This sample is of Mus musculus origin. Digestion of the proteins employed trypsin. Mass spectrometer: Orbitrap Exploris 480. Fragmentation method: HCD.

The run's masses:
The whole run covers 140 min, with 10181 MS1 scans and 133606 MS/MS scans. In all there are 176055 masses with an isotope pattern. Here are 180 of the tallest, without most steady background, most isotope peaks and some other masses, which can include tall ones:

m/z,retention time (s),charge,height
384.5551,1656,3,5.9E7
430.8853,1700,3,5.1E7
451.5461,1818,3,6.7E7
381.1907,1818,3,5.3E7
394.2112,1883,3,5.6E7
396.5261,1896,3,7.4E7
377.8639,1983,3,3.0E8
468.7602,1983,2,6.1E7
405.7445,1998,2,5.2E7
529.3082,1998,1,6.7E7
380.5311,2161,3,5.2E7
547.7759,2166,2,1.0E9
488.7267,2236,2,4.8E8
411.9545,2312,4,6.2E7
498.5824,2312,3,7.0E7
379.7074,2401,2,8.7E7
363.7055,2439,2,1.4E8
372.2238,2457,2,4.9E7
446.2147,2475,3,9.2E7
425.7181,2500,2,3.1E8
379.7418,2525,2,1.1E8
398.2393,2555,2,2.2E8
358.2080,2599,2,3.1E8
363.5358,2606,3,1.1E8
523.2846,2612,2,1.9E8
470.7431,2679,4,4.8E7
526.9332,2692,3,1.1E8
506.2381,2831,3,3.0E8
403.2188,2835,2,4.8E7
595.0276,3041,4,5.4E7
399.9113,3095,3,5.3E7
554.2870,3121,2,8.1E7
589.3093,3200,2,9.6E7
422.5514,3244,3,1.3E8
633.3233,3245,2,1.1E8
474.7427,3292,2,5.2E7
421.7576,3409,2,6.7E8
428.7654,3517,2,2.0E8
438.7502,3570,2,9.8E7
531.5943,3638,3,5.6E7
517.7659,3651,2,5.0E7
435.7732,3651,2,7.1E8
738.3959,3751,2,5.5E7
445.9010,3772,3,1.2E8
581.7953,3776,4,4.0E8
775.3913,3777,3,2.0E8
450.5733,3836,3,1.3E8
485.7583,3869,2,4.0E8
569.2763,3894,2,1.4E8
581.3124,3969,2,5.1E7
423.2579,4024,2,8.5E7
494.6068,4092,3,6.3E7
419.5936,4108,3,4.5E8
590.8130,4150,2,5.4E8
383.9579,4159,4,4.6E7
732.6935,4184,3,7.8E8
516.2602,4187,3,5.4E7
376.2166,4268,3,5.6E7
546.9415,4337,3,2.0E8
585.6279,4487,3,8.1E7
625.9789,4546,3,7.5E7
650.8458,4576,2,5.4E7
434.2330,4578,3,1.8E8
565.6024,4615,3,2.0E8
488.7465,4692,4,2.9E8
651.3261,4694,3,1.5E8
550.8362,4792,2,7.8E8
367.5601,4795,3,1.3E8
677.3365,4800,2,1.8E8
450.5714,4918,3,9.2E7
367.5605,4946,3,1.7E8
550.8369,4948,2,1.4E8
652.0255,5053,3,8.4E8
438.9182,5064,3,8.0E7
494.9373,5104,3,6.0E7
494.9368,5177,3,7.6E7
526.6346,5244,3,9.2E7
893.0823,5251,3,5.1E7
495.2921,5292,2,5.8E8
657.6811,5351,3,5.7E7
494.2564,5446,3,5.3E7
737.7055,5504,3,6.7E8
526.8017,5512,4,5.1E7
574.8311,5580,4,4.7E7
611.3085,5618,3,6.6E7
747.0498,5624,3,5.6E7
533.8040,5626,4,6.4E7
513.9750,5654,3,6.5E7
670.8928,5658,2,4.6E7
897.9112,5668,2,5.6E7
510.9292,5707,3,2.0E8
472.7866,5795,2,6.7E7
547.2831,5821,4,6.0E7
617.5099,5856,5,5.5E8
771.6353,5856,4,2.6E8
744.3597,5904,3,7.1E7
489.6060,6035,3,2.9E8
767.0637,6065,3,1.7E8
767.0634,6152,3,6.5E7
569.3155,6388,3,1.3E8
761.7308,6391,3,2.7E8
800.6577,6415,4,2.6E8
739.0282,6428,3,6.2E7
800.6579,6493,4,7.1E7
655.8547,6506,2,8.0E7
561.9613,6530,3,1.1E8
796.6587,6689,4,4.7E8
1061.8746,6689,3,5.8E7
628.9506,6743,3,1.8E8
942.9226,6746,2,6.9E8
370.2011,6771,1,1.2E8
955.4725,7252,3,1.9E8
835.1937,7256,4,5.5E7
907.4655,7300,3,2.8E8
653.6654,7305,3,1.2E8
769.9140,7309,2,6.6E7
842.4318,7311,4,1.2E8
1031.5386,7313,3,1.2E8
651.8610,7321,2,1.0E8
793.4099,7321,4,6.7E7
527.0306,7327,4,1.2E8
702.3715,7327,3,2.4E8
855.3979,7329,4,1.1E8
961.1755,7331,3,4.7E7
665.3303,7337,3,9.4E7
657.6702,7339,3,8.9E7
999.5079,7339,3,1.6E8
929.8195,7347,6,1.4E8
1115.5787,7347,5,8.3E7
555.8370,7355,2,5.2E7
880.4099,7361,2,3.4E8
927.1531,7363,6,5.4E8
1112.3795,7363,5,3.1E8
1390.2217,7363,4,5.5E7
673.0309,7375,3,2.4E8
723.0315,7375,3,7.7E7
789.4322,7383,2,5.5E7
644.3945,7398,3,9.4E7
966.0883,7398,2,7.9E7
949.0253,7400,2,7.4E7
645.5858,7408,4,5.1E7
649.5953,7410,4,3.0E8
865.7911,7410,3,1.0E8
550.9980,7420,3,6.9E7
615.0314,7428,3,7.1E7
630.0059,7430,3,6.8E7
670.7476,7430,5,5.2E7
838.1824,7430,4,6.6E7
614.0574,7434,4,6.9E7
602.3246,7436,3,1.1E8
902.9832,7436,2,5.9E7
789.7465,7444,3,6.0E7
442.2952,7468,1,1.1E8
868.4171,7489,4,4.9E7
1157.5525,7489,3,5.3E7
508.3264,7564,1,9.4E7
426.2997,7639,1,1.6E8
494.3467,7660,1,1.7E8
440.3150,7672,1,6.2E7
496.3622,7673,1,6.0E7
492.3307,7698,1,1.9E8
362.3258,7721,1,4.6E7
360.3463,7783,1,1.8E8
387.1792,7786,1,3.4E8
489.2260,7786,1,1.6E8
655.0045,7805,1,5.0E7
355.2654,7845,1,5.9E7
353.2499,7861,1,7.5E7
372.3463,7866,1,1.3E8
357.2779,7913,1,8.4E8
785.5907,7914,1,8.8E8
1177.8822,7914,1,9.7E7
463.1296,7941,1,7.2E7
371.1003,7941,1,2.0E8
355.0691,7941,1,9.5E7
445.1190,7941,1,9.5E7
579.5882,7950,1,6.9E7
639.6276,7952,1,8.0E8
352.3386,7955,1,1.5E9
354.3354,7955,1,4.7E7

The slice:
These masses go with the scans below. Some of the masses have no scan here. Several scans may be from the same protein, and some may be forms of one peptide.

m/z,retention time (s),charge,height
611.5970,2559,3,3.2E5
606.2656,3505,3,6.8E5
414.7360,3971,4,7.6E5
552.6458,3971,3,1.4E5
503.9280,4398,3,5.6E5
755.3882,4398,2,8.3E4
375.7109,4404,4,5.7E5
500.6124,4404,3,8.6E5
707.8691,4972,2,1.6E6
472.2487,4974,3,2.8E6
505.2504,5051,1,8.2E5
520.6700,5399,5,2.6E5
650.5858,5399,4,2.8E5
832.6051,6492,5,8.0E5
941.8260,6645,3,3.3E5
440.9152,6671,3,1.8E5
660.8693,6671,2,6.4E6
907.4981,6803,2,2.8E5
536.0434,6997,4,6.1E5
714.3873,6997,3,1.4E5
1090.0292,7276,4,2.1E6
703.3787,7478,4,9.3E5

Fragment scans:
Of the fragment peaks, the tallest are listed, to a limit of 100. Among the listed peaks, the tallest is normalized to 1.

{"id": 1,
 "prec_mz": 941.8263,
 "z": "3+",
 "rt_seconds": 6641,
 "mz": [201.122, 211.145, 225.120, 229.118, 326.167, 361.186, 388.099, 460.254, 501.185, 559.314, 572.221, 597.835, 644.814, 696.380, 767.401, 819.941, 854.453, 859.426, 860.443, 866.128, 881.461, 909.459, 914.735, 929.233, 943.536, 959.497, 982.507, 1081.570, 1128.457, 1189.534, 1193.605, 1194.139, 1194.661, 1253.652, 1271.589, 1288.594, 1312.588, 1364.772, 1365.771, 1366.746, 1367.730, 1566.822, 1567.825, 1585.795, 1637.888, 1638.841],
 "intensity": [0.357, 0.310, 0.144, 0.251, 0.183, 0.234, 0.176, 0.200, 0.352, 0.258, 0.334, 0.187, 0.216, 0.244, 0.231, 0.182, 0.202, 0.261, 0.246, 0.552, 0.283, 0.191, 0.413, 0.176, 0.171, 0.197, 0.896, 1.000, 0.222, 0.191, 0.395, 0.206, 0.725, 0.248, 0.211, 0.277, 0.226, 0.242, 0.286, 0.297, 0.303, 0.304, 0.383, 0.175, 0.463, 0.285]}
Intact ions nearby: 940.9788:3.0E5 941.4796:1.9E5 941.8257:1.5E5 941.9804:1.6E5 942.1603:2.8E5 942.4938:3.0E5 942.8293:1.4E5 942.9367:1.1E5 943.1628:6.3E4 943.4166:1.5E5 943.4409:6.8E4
Assignments: y(3) +ADR at 361.186, y(4) +V at 460.254, y(5) +V at 559.314, y(6) +H at 696.380, y(7) +A at 767.401, y(8) +N at 881.461, y(9) +T at 982.507, y(10) +V at 1081.570, y(11) +I at 1194.661, y(11)^2 at 597.835, y(13) +GL at 1364.772, y(15) +SD at 1566.822, y(16) +A at 1637.888, b(2) +EV at 229.118, b(3) +P at 326.167, y(17)-NH3^2 at 860.443, a(2) at 201.122, internal PI at 211.145, y(13) iso1 at 1365.771, y(15) iso1 at 1567.825
Best hit: EVPISNGSGFVVASDGLIVTNAHVVADR - high

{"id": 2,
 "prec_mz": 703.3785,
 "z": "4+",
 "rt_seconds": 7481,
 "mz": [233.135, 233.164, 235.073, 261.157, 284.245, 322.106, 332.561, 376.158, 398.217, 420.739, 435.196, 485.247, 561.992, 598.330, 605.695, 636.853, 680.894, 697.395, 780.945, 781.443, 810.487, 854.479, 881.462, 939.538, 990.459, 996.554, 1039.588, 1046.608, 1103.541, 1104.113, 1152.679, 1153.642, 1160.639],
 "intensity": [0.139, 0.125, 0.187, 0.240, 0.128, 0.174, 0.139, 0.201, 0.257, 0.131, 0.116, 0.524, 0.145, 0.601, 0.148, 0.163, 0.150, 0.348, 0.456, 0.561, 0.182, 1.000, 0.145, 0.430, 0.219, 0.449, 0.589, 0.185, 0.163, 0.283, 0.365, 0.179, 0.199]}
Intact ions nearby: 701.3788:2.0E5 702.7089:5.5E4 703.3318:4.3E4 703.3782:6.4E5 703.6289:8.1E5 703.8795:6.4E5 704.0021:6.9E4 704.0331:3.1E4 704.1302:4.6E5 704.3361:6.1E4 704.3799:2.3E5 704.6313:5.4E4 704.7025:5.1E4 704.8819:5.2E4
Assignments: y(2) +NK at 261.157, y(3) +H at 398.217, y(4) +S at 485.247, y(5) +L at 598.330, y(6) +V at 697.395, y(6)^3 at 233.135, y(7) +L at 810.487, y(9) +TQ at 1039.588, y(10) +I at 1152.679, y(12)^2 +AH at 680.894, y(14)^2 +SL at 780.945, y(15)^2 +F at 854.479, y(17)^2 +GL at 939.538, y(18)^2 +N at 996.554, b(10) at 990.459, b(11) +L at 1103.541, y(11)-NH3^2 at 636.853, internal SM(ox) at 235.073, internal SSM(ox) at 322.106, y(14)^2 iso1 at 781.443
Best hit: GISSM(ox)LDVNGLFSLAHITQLVLSHNK - high

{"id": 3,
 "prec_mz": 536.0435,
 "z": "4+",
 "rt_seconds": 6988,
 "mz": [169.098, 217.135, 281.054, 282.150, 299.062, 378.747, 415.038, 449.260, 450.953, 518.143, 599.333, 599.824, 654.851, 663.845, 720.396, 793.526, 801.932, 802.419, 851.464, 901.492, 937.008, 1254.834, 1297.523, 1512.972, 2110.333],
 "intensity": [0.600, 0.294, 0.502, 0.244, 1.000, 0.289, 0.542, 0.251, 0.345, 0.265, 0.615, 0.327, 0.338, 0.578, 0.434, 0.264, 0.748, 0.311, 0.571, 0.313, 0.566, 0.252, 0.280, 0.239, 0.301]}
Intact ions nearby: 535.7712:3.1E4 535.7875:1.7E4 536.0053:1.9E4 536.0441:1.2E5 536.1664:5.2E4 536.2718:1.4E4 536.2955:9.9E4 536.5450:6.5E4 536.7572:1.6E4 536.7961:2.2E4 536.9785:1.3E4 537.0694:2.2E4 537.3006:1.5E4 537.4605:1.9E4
Assignments: y(5)^2 at 282.150, y(10)^2 at 599.333, y(11)^2 +E at 663.845, y(12)^2 +I at 720.396, y(13)^2 +Y at 801.932, y(14)^2 +V at 851.464, y(11)-H2O^2 at 654.851
Best hit: TAPAVVYIEILDRHPFSGR - fairly high

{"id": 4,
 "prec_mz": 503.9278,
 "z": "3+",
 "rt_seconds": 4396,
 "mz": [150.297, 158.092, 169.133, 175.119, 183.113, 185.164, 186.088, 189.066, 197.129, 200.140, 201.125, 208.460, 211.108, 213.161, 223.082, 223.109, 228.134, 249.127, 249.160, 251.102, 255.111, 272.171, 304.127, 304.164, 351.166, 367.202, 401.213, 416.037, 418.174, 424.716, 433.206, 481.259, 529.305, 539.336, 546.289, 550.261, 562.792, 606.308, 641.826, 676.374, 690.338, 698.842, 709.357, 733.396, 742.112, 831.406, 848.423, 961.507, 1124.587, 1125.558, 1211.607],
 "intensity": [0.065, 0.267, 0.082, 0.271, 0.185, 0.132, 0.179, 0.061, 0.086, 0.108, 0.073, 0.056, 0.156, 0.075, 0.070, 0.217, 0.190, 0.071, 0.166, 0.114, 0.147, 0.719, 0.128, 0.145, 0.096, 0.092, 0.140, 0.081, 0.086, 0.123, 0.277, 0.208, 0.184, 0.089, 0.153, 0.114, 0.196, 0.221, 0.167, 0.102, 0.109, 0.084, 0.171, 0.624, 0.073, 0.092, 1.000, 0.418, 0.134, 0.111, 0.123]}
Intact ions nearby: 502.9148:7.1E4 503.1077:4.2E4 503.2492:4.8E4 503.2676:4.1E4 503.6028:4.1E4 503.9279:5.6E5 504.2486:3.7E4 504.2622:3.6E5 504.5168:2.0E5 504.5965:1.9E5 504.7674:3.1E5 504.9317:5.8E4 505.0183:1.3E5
Assignments: y(1) +R at 175.119, y(2) +P at 272.171, y(3) +E at 401.213, y(4) +K at 529.305, y(5) +F at 676.374, y(6) +G at 733.396, y(6)^2 at 367.202, y(7) +D at 848.423, y(7)^2 at 424.716, y(8) +I at 961.507, y(8)^2 at 481.259, y(9) +Y at 1124.587, y(9)^2 at 562.792, y(10) +S at 1211.607, y(10)^2 at 606.308, y(11)^2 +A at 641.826, y(12)^2 +N at 698.842, b(2) +IN at 228.134, y(1)-NH3 at 158.092, y(7)-NH3 at 831.406, y(12)-NH3^2 at 690.338, b(2)-NH3 at 211.108, b(10)-H2O^2 at 546.289, a(2) at 200.140, internal NA at 186.088, internal SY-CO at 223.109, internal SY at 251.102, internal IDGF at 433.206
Best hit: INASYIDGFKEPR - high

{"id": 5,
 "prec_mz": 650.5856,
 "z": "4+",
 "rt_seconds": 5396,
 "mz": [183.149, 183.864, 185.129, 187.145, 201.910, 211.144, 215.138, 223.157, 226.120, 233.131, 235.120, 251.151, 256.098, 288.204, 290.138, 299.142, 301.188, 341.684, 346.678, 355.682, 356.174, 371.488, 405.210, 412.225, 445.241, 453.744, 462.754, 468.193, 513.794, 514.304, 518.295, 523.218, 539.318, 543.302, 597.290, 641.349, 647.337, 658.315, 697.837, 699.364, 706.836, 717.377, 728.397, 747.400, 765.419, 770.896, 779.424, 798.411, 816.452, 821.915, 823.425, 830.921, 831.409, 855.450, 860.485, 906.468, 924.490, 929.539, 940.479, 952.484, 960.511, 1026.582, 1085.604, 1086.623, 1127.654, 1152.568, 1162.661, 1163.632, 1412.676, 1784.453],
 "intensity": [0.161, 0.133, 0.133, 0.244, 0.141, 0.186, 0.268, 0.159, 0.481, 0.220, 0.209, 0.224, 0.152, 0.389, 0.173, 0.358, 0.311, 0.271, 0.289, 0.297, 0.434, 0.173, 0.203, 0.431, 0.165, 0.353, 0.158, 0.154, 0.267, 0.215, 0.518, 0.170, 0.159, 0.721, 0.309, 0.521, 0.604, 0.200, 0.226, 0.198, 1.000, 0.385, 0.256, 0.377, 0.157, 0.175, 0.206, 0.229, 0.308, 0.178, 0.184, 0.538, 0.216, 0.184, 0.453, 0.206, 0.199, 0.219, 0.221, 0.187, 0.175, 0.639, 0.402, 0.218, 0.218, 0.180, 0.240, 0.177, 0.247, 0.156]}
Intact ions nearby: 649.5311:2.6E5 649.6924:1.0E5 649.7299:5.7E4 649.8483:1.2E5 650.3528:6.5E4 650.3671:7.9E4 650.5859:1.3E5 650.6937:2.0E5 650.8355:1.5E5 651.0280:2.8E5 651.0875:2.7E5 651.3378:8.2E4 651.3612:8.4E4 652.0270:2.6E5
Assignments: y(3) +TER at 405.210, y(4) +L at 518.295, y(5) +E at 647.337, y(9) at 1152.568, y(10)^2 +Y at 658.315, y(11) +P at 1412.676, y(11)^2 at 706.836, y(12)^2 +K at 770.896, y(15)^2 +TYV at 952.484, b(3) +FAH at 356.174, b(8) at 960.511, b(14)^2 at 855.450, y(11)-H2O^2 at 697.837, b(7)-H2O at 779.424, internal PYFD at 523.218
Best hit: FAHIQVTYVKPYFDDKELTER - high
Likely also present: RESHSILTPLVSLDTPGK, 3+, precursor 650.69. Ions: y(3) at 301.188, y(7) at 717.377, y(8) at 816.452, b(8) at 924.490, y(9) at 929.539, y(10) at 1026.582

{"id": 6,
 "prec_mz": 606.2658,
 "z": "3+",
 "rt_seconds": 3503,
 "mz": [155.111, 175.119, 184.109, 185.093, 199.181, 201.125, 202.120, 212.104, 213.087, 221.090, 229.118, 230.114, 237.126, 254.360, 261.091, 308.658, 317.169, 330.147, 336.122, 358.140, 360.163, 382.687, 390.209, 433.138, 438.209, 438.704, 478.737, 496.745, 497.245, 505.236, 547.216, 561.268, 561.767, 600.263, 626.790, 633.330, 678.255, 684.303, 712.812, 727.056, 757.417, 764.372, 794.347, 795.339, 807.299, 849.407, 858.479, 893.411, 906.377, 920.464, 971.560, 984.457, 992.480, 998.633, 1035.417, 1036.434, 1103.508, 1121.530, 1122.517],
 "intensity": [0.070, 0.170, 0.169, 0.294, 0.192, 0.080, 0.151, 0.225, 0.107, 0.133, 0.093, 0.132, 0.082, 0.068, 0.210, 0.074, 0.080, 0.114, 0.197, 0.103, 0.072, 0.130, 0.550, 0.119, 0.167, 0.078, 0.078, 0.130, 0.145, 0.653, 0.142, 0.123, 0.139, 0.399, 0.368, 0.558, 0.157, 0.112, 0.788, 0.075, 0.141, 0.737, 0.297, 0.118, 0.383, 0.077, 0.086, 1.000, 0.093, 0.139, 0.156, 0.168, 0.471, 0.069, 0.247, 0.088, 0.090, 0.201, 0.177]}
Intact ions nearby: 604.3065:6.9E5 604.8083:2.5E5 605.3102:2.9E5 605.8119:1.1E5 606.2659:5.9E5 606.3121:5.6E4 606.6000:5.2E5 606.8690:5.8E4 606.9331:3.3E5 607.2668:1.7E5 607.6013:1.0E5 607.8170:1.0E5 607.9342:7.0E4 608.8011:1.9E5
Assignments: y(1) +R at 175.119, y(3) +TN at 390.209, y(4) +D at 505.236, y(5) +K at 633.330, y(5)^2 at 317.169, y(6) +M at 764.372, y(6)^2 at 382.687, y(7) +E at 893.411, y(8) +V at 992.480, y(8)^2 at 496.745, y(9) +E at 1121.530, y(9)^2 at 561.268, y(10)^2 +M at 626.790, y(11)^2 +D at 684.303, y(12)^2 +G at 712.812, y(13)^2 +Y at 794.347, b(2) +QT at 230.114, y(5)-NH3^2 at 308.658, y(7)-H2O^2 at 438.209, y(7)-NH3^2 at 438.704, y(9)-H2O at 1103.508, b(2)-H2O at 212.104, b(2)-NH3 at 213.087, b(5)-H2O at 547.216, b(6)-H2O at 678.255, b(7)-H2O at 807.299, b(8)-H2O at 906.377, b(9)-H2O at 1035.417, a(2) at 202.120, parent-H2O^3 at 600.263, internal EV-CO at 201.125, internal YG at 221.090, internal EV at 229.118, internal ME at 261.091, internal YGD at 336.122, internal GDME at 433.138, y(8)^2 iso1 at 497.245, y(9)^2 iso1 at 561.767
Best hit: QTYGDMEVEMKDTNR - high

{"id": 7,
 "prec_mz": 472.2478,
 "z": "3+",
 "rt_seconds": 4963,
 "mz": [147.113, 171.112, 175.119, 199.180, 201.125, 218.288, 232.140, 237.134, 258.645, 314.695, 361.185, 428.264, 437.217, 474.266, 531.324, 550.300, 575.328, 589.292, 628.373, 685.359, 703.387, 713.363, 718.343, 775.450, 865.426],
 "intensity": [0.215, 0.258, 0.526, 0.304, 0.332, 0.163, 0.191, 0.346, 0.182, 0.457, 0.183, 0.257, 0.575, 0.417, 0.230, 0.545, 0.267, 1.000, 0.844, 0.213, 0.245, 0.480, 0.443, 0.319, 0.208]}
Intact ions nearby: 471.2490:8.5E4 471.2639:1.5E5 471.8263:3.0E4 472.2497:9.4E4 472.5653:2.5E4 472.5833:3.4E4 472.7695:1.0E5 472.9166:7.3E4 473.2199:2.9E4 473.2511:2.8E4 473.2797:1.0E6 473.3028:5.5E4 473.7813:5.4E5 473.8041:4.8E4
Assignments: y(1) +R at 175.119, y(3) +AD at 361.185, y(4) +I at 474.266, y(5) +D at 589.292, y(7) +YI at 865.426, b(2) +HV at 237.134, b(4) +EA at 437.217, b(5) +I at 550.300, b(6) +Y at 713.363, y(6)-NH3 at 685.359
Best hit: HVEAIYIDIADR - high

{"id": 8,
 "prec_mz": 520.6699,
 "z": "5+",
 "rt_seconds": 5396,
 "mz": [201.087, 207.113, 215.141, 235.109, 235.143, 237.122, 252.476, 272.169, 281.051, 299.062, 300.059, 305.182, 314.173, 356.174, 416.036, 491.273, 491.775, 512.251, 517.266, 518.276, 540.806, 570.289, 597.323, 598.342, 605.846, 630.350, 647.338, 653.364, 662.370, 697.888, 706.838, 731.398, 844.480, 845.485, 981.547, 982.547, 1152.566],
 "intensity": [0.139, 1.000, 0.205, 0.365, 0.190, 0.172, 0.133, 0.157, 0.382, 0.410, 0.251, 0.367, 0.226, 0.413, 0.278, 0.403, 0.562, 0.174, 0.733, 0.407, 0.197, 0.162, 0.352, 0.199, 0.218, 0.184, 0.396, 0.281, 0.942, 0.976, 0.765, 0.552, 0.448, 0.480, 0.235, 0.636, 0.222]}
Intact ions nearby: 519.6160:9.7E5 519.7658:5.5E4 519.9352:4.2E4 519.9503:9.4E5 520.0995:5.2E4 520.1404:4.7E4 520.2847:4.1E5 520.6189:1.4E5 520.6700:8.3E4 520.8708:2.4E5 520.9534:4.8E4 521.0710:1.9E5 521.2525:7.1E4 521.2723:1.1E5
The same neutral mass as scan 5, in a different charge state and at about the same time. Recurring here: that scan's b(3), y(5), y(9) and y(11)^2.
Assignments: y(5) at 647.338, y(9) at 1152.566, y(11)^2 +PY at 706.838, b(3) +FAH at 356.174, b(5) +IQ at 597.323, parent-NH3^5 at 517.266
Best hit: FAHIQVTYVKPYFDDKELTER - fairly high

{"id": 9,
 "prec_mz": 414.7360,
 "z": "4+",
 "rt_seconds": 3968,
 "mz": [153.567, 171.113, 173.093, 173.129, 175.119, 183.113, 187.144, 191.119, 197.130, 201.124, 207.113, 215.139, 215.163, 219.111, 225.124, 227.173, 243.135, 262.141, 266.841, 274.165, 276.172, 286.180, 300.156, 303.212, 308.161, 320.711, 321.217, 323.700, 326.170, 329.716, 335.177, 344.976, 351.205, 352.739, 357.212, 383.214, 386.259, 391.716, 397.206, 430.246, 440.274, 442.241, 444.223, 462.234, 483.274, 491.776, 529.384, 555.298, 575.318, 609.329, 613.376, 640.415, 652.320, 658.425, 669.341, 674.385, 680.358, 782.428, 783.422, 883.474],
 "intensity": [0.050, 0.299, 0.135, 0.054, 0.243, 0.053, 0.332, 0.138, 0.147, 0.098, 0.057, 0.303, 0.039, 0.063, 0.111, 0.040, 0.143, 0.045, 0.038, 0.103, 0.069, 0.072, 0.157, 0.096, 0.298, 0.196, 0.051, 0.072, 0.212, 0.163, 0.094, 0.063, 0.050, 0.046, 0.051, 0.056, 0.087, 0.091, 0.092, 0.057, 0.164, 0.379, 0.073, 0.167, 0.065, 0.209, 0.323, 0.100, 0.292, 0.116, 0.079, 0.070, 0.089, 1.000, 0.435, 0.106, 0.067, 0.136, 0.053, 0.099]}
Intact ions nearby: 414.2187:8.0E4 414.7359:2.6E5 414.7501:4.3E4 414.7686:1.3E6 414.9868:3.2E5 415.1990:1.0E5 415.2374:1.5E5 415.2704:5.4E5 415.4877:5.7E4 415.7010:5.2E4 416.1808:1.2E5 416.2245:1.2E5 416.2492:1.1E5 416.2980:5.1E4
Assignments: y(1) +R at 175.119, y(2) +K at 303.212, y(3) +H at 440.274, y(4) +D at 555.298, y(5) +N at 669.341, y(5)^2 at 335.177, y(6) +I at 782.428, y(6)^2 at 391.716, y(7) +T at 883.474, y(7)^2 at 442.241, y(8)^2 +V at 491.776, b(2) +AF at 219.111, b(4) +KD at 462.234, b(5) +I at 575.318, b(6) +V at 674.385, y(5)-NH3 at 652.320, y(5)-H2O^2 at 326.170, b(4)-H2O at 444.223, a(2) at 191.119, internal KDI at 357.212
Best hit: AFKDIVVTINDHKR - high

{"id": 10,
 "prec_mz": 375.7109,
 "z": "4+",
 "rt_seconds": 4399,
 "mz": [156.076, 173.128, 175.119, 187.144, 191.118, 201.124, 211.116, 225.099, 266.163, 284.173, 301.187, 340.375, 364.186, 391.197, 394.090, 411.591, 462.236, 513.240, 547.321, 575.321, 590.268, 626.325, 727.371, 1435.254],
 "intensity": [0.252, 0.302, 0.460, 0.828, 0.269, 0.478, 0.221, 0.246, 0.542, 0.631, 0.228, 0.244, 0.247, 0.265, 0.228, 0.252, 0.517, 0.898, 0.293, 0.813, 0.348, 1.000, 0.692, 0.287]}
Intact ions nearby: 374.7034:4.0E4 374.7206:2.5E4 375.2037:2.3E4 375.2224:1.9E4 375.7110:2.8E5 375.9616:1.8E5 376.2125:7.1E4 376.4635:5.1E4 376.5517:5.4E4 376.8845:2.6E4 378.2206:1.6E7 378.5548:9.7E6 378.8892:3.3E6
Relative to scan 9, the neutral mass is about 156.10 Da lighter. The peaks in common include that scan's b(4) and b(5). Moved by the same mass, divided by the ion's charge: that scan's y(3) to 284.173 (y(2) here), y(5) to 513.240 (y(4) here), y(6) to 626.325 (y(5) here), y(7) to 727.371 (y(6) here), y(7)^2 to 364.186 (y(6)^2 here).
Assignments: y(2) +HK at 284.173, y(4) +ND at 513.240, y(5) +I at 626.325, y(6) +T at 727.371, y(6)^2 at 364.186, b(4) at 462.236, b(5) +I at 575.321, y(2)-H2O at 266.163, a(2) at 191.118, a(5) at 547.321, internal VT-CO at 173.128, internal VT at 201.124, internal FKD at 391.197
Best hit: AFKDIVVTINDHK - high

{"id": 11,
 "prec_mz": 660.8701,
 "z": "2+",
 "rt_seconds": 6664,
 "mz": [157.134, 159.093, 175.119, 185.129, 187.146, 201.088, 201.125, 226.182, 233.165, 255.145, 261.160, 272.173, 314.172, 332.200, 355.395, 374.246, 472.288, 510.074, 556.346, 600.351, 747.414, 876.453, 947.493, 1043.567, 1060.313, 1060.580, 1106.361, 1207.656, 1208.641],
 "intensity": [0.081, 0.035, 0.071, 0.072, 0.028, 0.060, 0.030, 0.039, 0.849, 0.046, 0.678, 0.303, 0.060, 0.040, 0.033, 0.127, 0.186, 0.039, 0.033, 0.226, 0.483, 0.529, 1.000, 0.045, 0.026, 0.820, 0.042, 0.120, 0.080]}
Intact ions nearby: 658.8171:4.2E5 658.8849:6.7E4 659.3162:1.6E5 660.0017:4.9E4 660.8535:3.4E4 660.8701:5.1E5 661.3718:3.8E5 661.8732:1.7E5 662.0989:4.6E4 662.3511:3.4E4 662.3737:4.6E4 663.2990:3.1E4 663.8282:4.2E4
Assignments: y(1) +R at 175.119, y(2) +P at 272.173, y(4) +SI at 472.288, y(5) +Q at 600.351, y(6) +F at 747.414, y(7) +E at 876.453, y(8) +A at 947.493, y(9) +L at 1060.580, y(10) +F at 1207.656, b(2) +LF at 261.160, b(3) +L at 374.246, y(2)-NH3 at 255.145, y(9)-NH3 at 1043.567, a(2) at 233.165, internal LA-CO at 157.134, internal LA at 185.129, internal AE at 201.088, internal SI at 201.125, internal LAE at 314.172, internal FLA at 332.200
Best hit: LFLAEFQSIPR - high

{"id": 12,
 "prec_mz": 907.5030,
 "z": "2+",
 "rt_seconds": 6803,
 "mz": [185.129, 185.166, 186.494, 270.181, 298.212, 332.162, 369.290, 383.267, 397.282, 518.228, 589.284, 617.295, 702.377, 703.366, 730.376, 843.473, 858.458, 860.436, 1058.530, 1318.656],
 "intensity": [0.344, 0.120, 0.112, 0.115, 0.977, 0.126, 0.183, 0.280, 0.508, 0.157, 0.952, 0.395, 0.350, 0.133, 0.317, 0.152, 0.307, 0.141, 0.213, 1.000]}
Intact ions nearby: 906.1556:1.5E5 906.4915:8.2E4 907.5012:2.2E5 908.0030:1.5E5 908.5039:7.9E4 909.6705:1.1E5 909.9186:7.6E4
Assignments: y(5) at 589.284, y(8) +GVI at 858.458, y(10) +AE at 1058.530, y(12) +PY at 1318.656, b(2) +AL at 185.129, b(3) +I at 298.212, b(4) +V at 397.282, internal GVI at 270.181, internal PYA at 332.162, internal PYAEG at 518.228, internal PYAEGV at 617.295
Best hit: ALIVVPYAEGVIPDETK - high

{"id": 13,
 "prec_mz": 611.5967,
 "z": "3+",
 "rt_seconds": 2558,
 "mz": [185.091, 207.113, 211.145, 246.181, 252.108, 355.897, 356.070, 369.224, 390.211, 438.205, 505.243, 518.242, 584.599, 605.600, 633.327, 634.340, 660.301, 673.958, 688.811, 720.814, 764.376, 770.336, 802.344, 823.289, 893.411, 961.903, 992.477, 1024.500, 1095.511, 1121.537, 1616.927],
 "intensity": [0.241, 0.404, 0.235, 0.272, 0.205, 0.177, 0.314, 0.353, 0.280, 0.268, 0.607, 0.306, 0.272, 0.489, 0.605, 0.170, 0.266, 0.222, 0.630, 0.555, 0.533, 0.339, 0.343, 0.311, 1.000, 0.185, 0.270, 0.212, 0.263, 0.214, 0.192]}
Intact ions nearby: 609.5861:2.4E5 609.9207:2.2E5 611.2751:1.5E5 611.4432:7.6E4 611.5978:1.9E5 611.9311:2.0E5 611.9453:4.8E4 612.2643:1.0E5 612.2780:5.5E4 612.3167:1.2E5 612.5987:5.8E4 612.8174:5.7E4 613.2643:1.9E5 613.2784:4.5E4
Relative to scan 6, this peptide measures about 15.99 Da heavier. Shared peaks include that scan's y(3), y(4), y(5), y(6), y(7), y(8) and y(9). Shifted by that mass, divided by the ion's charge: scan 6's y(12)^2 to 720.814, y(13)^2 to 802.344.
Assignments: y(3) +TNR at 390.211, y(4) +D at 505.243, y(5) +K at 633.327, y(6) +M at 764.376, y(7) +E at 893.411, y(8) +V at 992.477, y(9) +E at 1121.537, y(12)^2 +GDM(ox) at 720.814, y(13)^2 +Y at 802.344, y(7)-H2O^2 at 438.205, y(12)-CH4SO^2 at 688.811, b(7)-H2O at 823.289, parent-H2O^3 at 605.600
Best hit: QTYGDM(ox)EVEMKDTNR - high

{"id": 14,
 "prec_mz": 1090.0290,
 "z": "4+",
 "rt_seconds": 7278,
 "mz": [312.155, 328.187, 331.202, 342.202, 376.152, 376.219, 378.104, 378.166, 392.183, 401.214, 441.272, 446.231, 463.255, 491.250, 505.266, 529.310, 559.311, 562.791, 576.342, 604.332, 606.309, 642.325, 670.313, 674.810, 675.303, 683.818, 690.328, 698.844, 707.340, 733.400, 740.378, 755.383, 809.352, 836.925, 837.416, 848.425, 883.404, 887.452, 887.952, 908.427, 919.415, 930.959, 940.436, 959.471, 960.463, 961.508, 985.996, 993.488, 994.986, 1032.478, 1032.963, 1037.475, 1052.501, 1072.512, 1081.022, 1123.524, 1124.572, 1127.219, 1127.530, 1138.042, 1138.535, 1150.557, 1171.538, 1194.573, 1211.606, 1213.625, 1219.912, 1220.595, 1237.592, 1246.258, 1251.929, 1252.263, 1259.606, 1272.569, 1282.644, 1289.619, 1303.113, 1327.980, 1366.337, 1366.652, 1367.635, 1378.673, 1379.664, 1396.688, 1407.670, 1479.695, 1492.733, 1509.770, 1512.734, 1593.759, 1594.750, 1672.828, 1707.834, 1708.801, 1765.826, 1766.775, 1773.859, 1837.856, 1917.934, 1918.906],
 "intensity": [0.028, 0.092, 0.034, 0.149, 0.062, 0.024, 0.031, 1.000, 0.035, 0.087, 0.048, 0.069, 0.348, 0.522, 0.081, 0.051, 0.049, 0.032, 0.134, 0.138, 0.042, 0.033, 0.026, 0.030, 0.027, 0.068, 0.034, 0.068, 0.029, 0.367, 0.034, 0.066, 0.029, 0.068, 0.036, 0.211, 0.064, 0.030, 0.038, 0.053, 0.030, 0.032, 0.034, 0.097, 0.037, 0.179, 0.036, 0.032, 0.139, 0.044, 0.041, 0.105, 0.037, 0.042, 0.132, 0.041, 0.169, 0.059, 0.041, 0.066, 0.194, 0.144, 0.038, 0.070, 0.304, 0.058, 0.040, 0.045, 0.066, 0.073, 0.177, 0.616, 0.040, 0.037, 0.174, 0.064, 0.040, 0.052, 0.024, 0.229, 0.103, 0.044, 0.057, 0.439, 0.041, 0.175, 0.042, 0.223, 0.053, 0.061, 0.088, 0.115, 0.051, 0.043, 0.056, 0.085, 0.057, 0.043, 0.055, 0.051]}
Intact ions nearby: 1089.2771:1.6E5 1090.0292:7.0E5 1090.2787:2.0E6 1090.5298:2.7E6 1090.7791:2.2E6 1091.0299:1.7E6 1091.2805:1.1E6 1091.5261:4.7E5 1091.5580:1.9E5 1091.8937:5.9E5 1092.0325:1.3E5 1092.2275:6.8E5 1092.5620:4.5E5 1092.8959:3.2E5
Against scan 4, this peptide measures about 2847.33 Da heavier. Recurring here: that scan's y(6), y(7), y(8), y(9), y(9)^2, y(10), y(10)^2 and y(12)^2.
Assignments: y(3) +EPR at 401.214, y(4) +K at 529.310, y(6) +GF at 733.400, y(7) +D at 848.425, y(8) +I at 961.508, y(9) +Y at 1124.572, y(9)^2 at 562.791, y(10) +S at 1211.606, y(10)^2 at 606.309, y(11) +A at 1282.644, y(12) +N at 1396.688, y(12)^2 at 698.844, y(13) +I at 1509.770, y(13)^2 at 755.383, y(14) +Y at 1672.828, y(14)^2 at 836.925, y(15)^2 +T at 887.452, y(16)^2 +S at 930.959, y(17) +G at 1917.934, y(17)^2 at 959.471, y(18)^2 +A at 994.986, y(19)^2 +D at 1052.501, y(20)^2 +G at 1081.022, y(21)^2 +N at 1138.042, y(22)^2 +I at 1194.573, y(29)^3 at 1072.512, y(33)^3 at 1251.929, y(34)^3 +L at 1289.619, b(3) +YVD at 378.166, b(4) +I at 491.250, b(5) +L at 604.332, b(21)^2 at 1220.595, y(12)-H2O at 1378.673, y(12)-NH3 at 1379.664, y(12)-NH3^2 at 690.328, y(13)-NH3 at 1492.733, y(18)-H2O^2 at 985.996, a(4) at 463.255, a(5) at 576.342, internal VDI at 328.187, internal DIL at 342.202, internal PYD at 376.152, internal YID at 392.183, internal VDIL at 441.272, internal PYDYNR at 809.352, y(15)^2 iso1 at 887.952, y(33)^3 iso1 at 1252.263
Best hit: YVDILPYDYNRVELSEINGDAGSTYINASYIDGFKEPR - high

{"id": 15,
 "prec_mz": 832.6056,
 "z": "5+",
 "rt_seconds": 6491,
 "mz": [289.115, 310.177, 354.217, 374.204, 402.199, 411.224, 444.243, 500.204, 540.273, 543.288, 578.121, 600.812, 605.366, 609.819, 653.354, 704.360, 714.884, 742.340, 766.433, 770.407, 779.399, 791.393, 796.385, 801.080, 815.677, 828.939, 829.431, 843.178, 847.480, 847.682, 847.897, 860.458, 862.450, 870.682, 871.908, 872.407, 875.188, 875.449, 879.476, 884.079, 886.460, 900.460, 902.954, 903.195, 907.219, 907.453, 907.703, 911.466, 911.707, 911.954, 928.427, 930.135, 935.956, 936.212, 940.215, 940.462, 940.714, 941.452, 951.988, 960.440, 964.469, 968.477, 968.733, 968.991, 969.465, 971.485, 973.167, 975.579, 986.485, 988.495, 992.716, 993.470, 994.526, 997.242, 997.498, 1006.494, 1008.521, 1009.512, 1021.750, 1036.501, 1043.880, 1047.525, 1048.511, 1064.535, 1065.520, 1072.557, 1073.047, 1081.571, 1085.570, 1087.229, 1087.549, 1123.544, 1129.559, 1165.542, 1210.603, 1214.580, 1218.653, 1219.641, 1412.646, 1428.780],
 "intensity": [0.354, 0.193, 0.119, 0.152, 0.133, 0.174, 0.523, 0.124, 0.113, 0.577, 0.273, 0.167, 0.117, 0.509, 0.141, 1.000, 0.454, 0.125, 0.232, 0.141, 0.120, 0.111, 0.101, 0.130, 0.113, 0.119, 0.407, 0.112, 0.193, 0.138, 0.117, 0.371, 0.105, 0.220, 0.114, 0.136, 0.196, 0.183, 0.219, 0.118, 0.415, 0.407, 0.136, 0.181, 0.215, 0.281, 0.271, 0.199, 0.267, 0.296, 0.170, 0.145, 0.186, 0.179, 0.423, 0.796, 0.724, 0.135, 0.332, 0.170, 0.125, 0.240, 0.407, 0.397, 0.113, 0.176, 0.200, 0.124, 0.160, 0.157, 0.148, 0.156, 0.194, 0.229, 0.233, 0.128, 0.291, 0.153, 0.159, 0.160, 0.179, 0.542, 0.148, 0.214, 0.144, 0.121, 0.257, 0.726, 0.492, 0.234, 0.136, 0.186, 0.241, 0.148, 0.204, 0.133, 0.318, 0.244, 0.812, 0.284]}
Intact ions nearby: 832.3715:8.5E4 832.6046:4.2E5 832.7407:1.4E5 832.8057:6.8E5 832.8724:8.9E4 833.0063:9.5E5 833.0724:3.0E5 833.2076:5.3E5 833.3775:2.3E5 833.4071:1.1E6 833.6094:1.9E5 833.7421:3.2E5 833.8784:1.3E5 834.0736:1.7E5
Assignments: y(2) +YK at 310.177, y(3) +T at 411.224, y(4) +E at 540.273, y(5) +L at 653.354, y(6) +L at 766.433, y(8) +DI at 994.526, y(9) +S at 1081.571, y(10) +H at 1218.653, y(10)^2 at 609.819, y(12) +PI at 1428.780, y(12)^2 at 714.884, y(13)^2 +E at 779.399, y(14)^2 +V at 828.939, y(15)^2 +D at 886.460, y(16)^2 +M at 951.988, y(17)^2 +L at 1008.521, y(18)^2 +Q at 1072.557, y(20)^3 +EK at 801.080, b(3) +SSN at 289.115, b(4) +L at 402.199, y(9)-NH3 at 1064.535, y(10)-H2O^2 at 600.812, y(13)-H2O^2 at 770.407, b(5)-NH3 at 500.204, a(4) at 374.204
Best hit: SSNLDEQQELVERDDEKQLMDVEPIHSDILLETYK - high

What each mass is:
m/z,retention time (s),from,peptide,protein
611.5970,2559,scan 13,QTYGDM(ox)EVEMKDTNR,Ptprc
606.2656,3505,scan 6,QTYGDMEVEMKDTNR,Ptprc
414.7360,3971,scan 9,AFKDIVVTINDHKR,Ptprc
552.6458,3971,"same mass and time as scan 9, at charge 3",AFKDIVVTINDHKR,Ptprc
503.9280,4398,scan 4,INASYIDGFKEPR,Ptprc
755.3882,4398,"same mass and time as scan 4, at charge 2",INASYIDGFKEPR,Ptprc
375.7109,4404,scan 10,AFKDIVVTINDHK,Ptprc
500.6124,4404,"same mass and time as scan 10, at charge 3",AFKDIVVTINDHK,Ptprc
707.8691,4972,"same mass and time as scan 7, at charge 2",HVEAIYIDIADR,Pitpna
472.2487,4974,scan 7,HVEAIYIDIADR,Pitpna
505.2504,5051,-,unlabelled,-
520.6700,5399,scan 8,FAHIQVTYVKPYFDDKELTER,Dock11
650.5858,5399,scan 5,FAHIQVTYVKPYFDDKELTER,Dock11
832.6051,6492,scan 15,SSNLDEQQELVERDDEKQLMDVEPIHSDILLETYK,Ptprc
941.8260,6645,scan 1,EVPISNGSGFVVASDGLIVTNAHVVADR,Htra2
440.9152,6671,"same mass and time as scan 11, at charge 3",LFLAEFQSIPR,Ptprc
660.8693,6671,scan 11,LFLAEFQSIPR,Ptprc
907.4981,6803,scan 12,ALIVVPYAEGVIPDETK,Srsf11
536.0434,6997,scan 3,TAPAVVYIEILDRHPFSGR,Htra2
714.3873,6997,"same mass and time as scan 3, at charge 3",TAPAVVYIEILDRHPFSGR,Htra2
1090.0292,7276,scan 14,YVDILPYDYNRVELSEINGDAGSTYINASYIDGFKEPR,Ptprc
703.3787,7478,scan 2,GISSM(ox)LDVNGLFSLAHITQLVLSHNK,Rsu1

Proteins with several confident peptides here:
- Scans 1 and 3: 2 peptides of Serine protease HTRA2, mitochondrial (Htra2, Q9JIY5). These scans cover residues 157-203 of its 458 residues.
- Scans 4, 6, 9, 10, 11, 13, 14 and 15: 7 peptides of Receptor-type tyrosine-protein phosphatase C (Ptprc, P06800). These scans cover residues 598-632, 641-651, 672-709, 764-777 and 1070-1084 of its 1293 residues.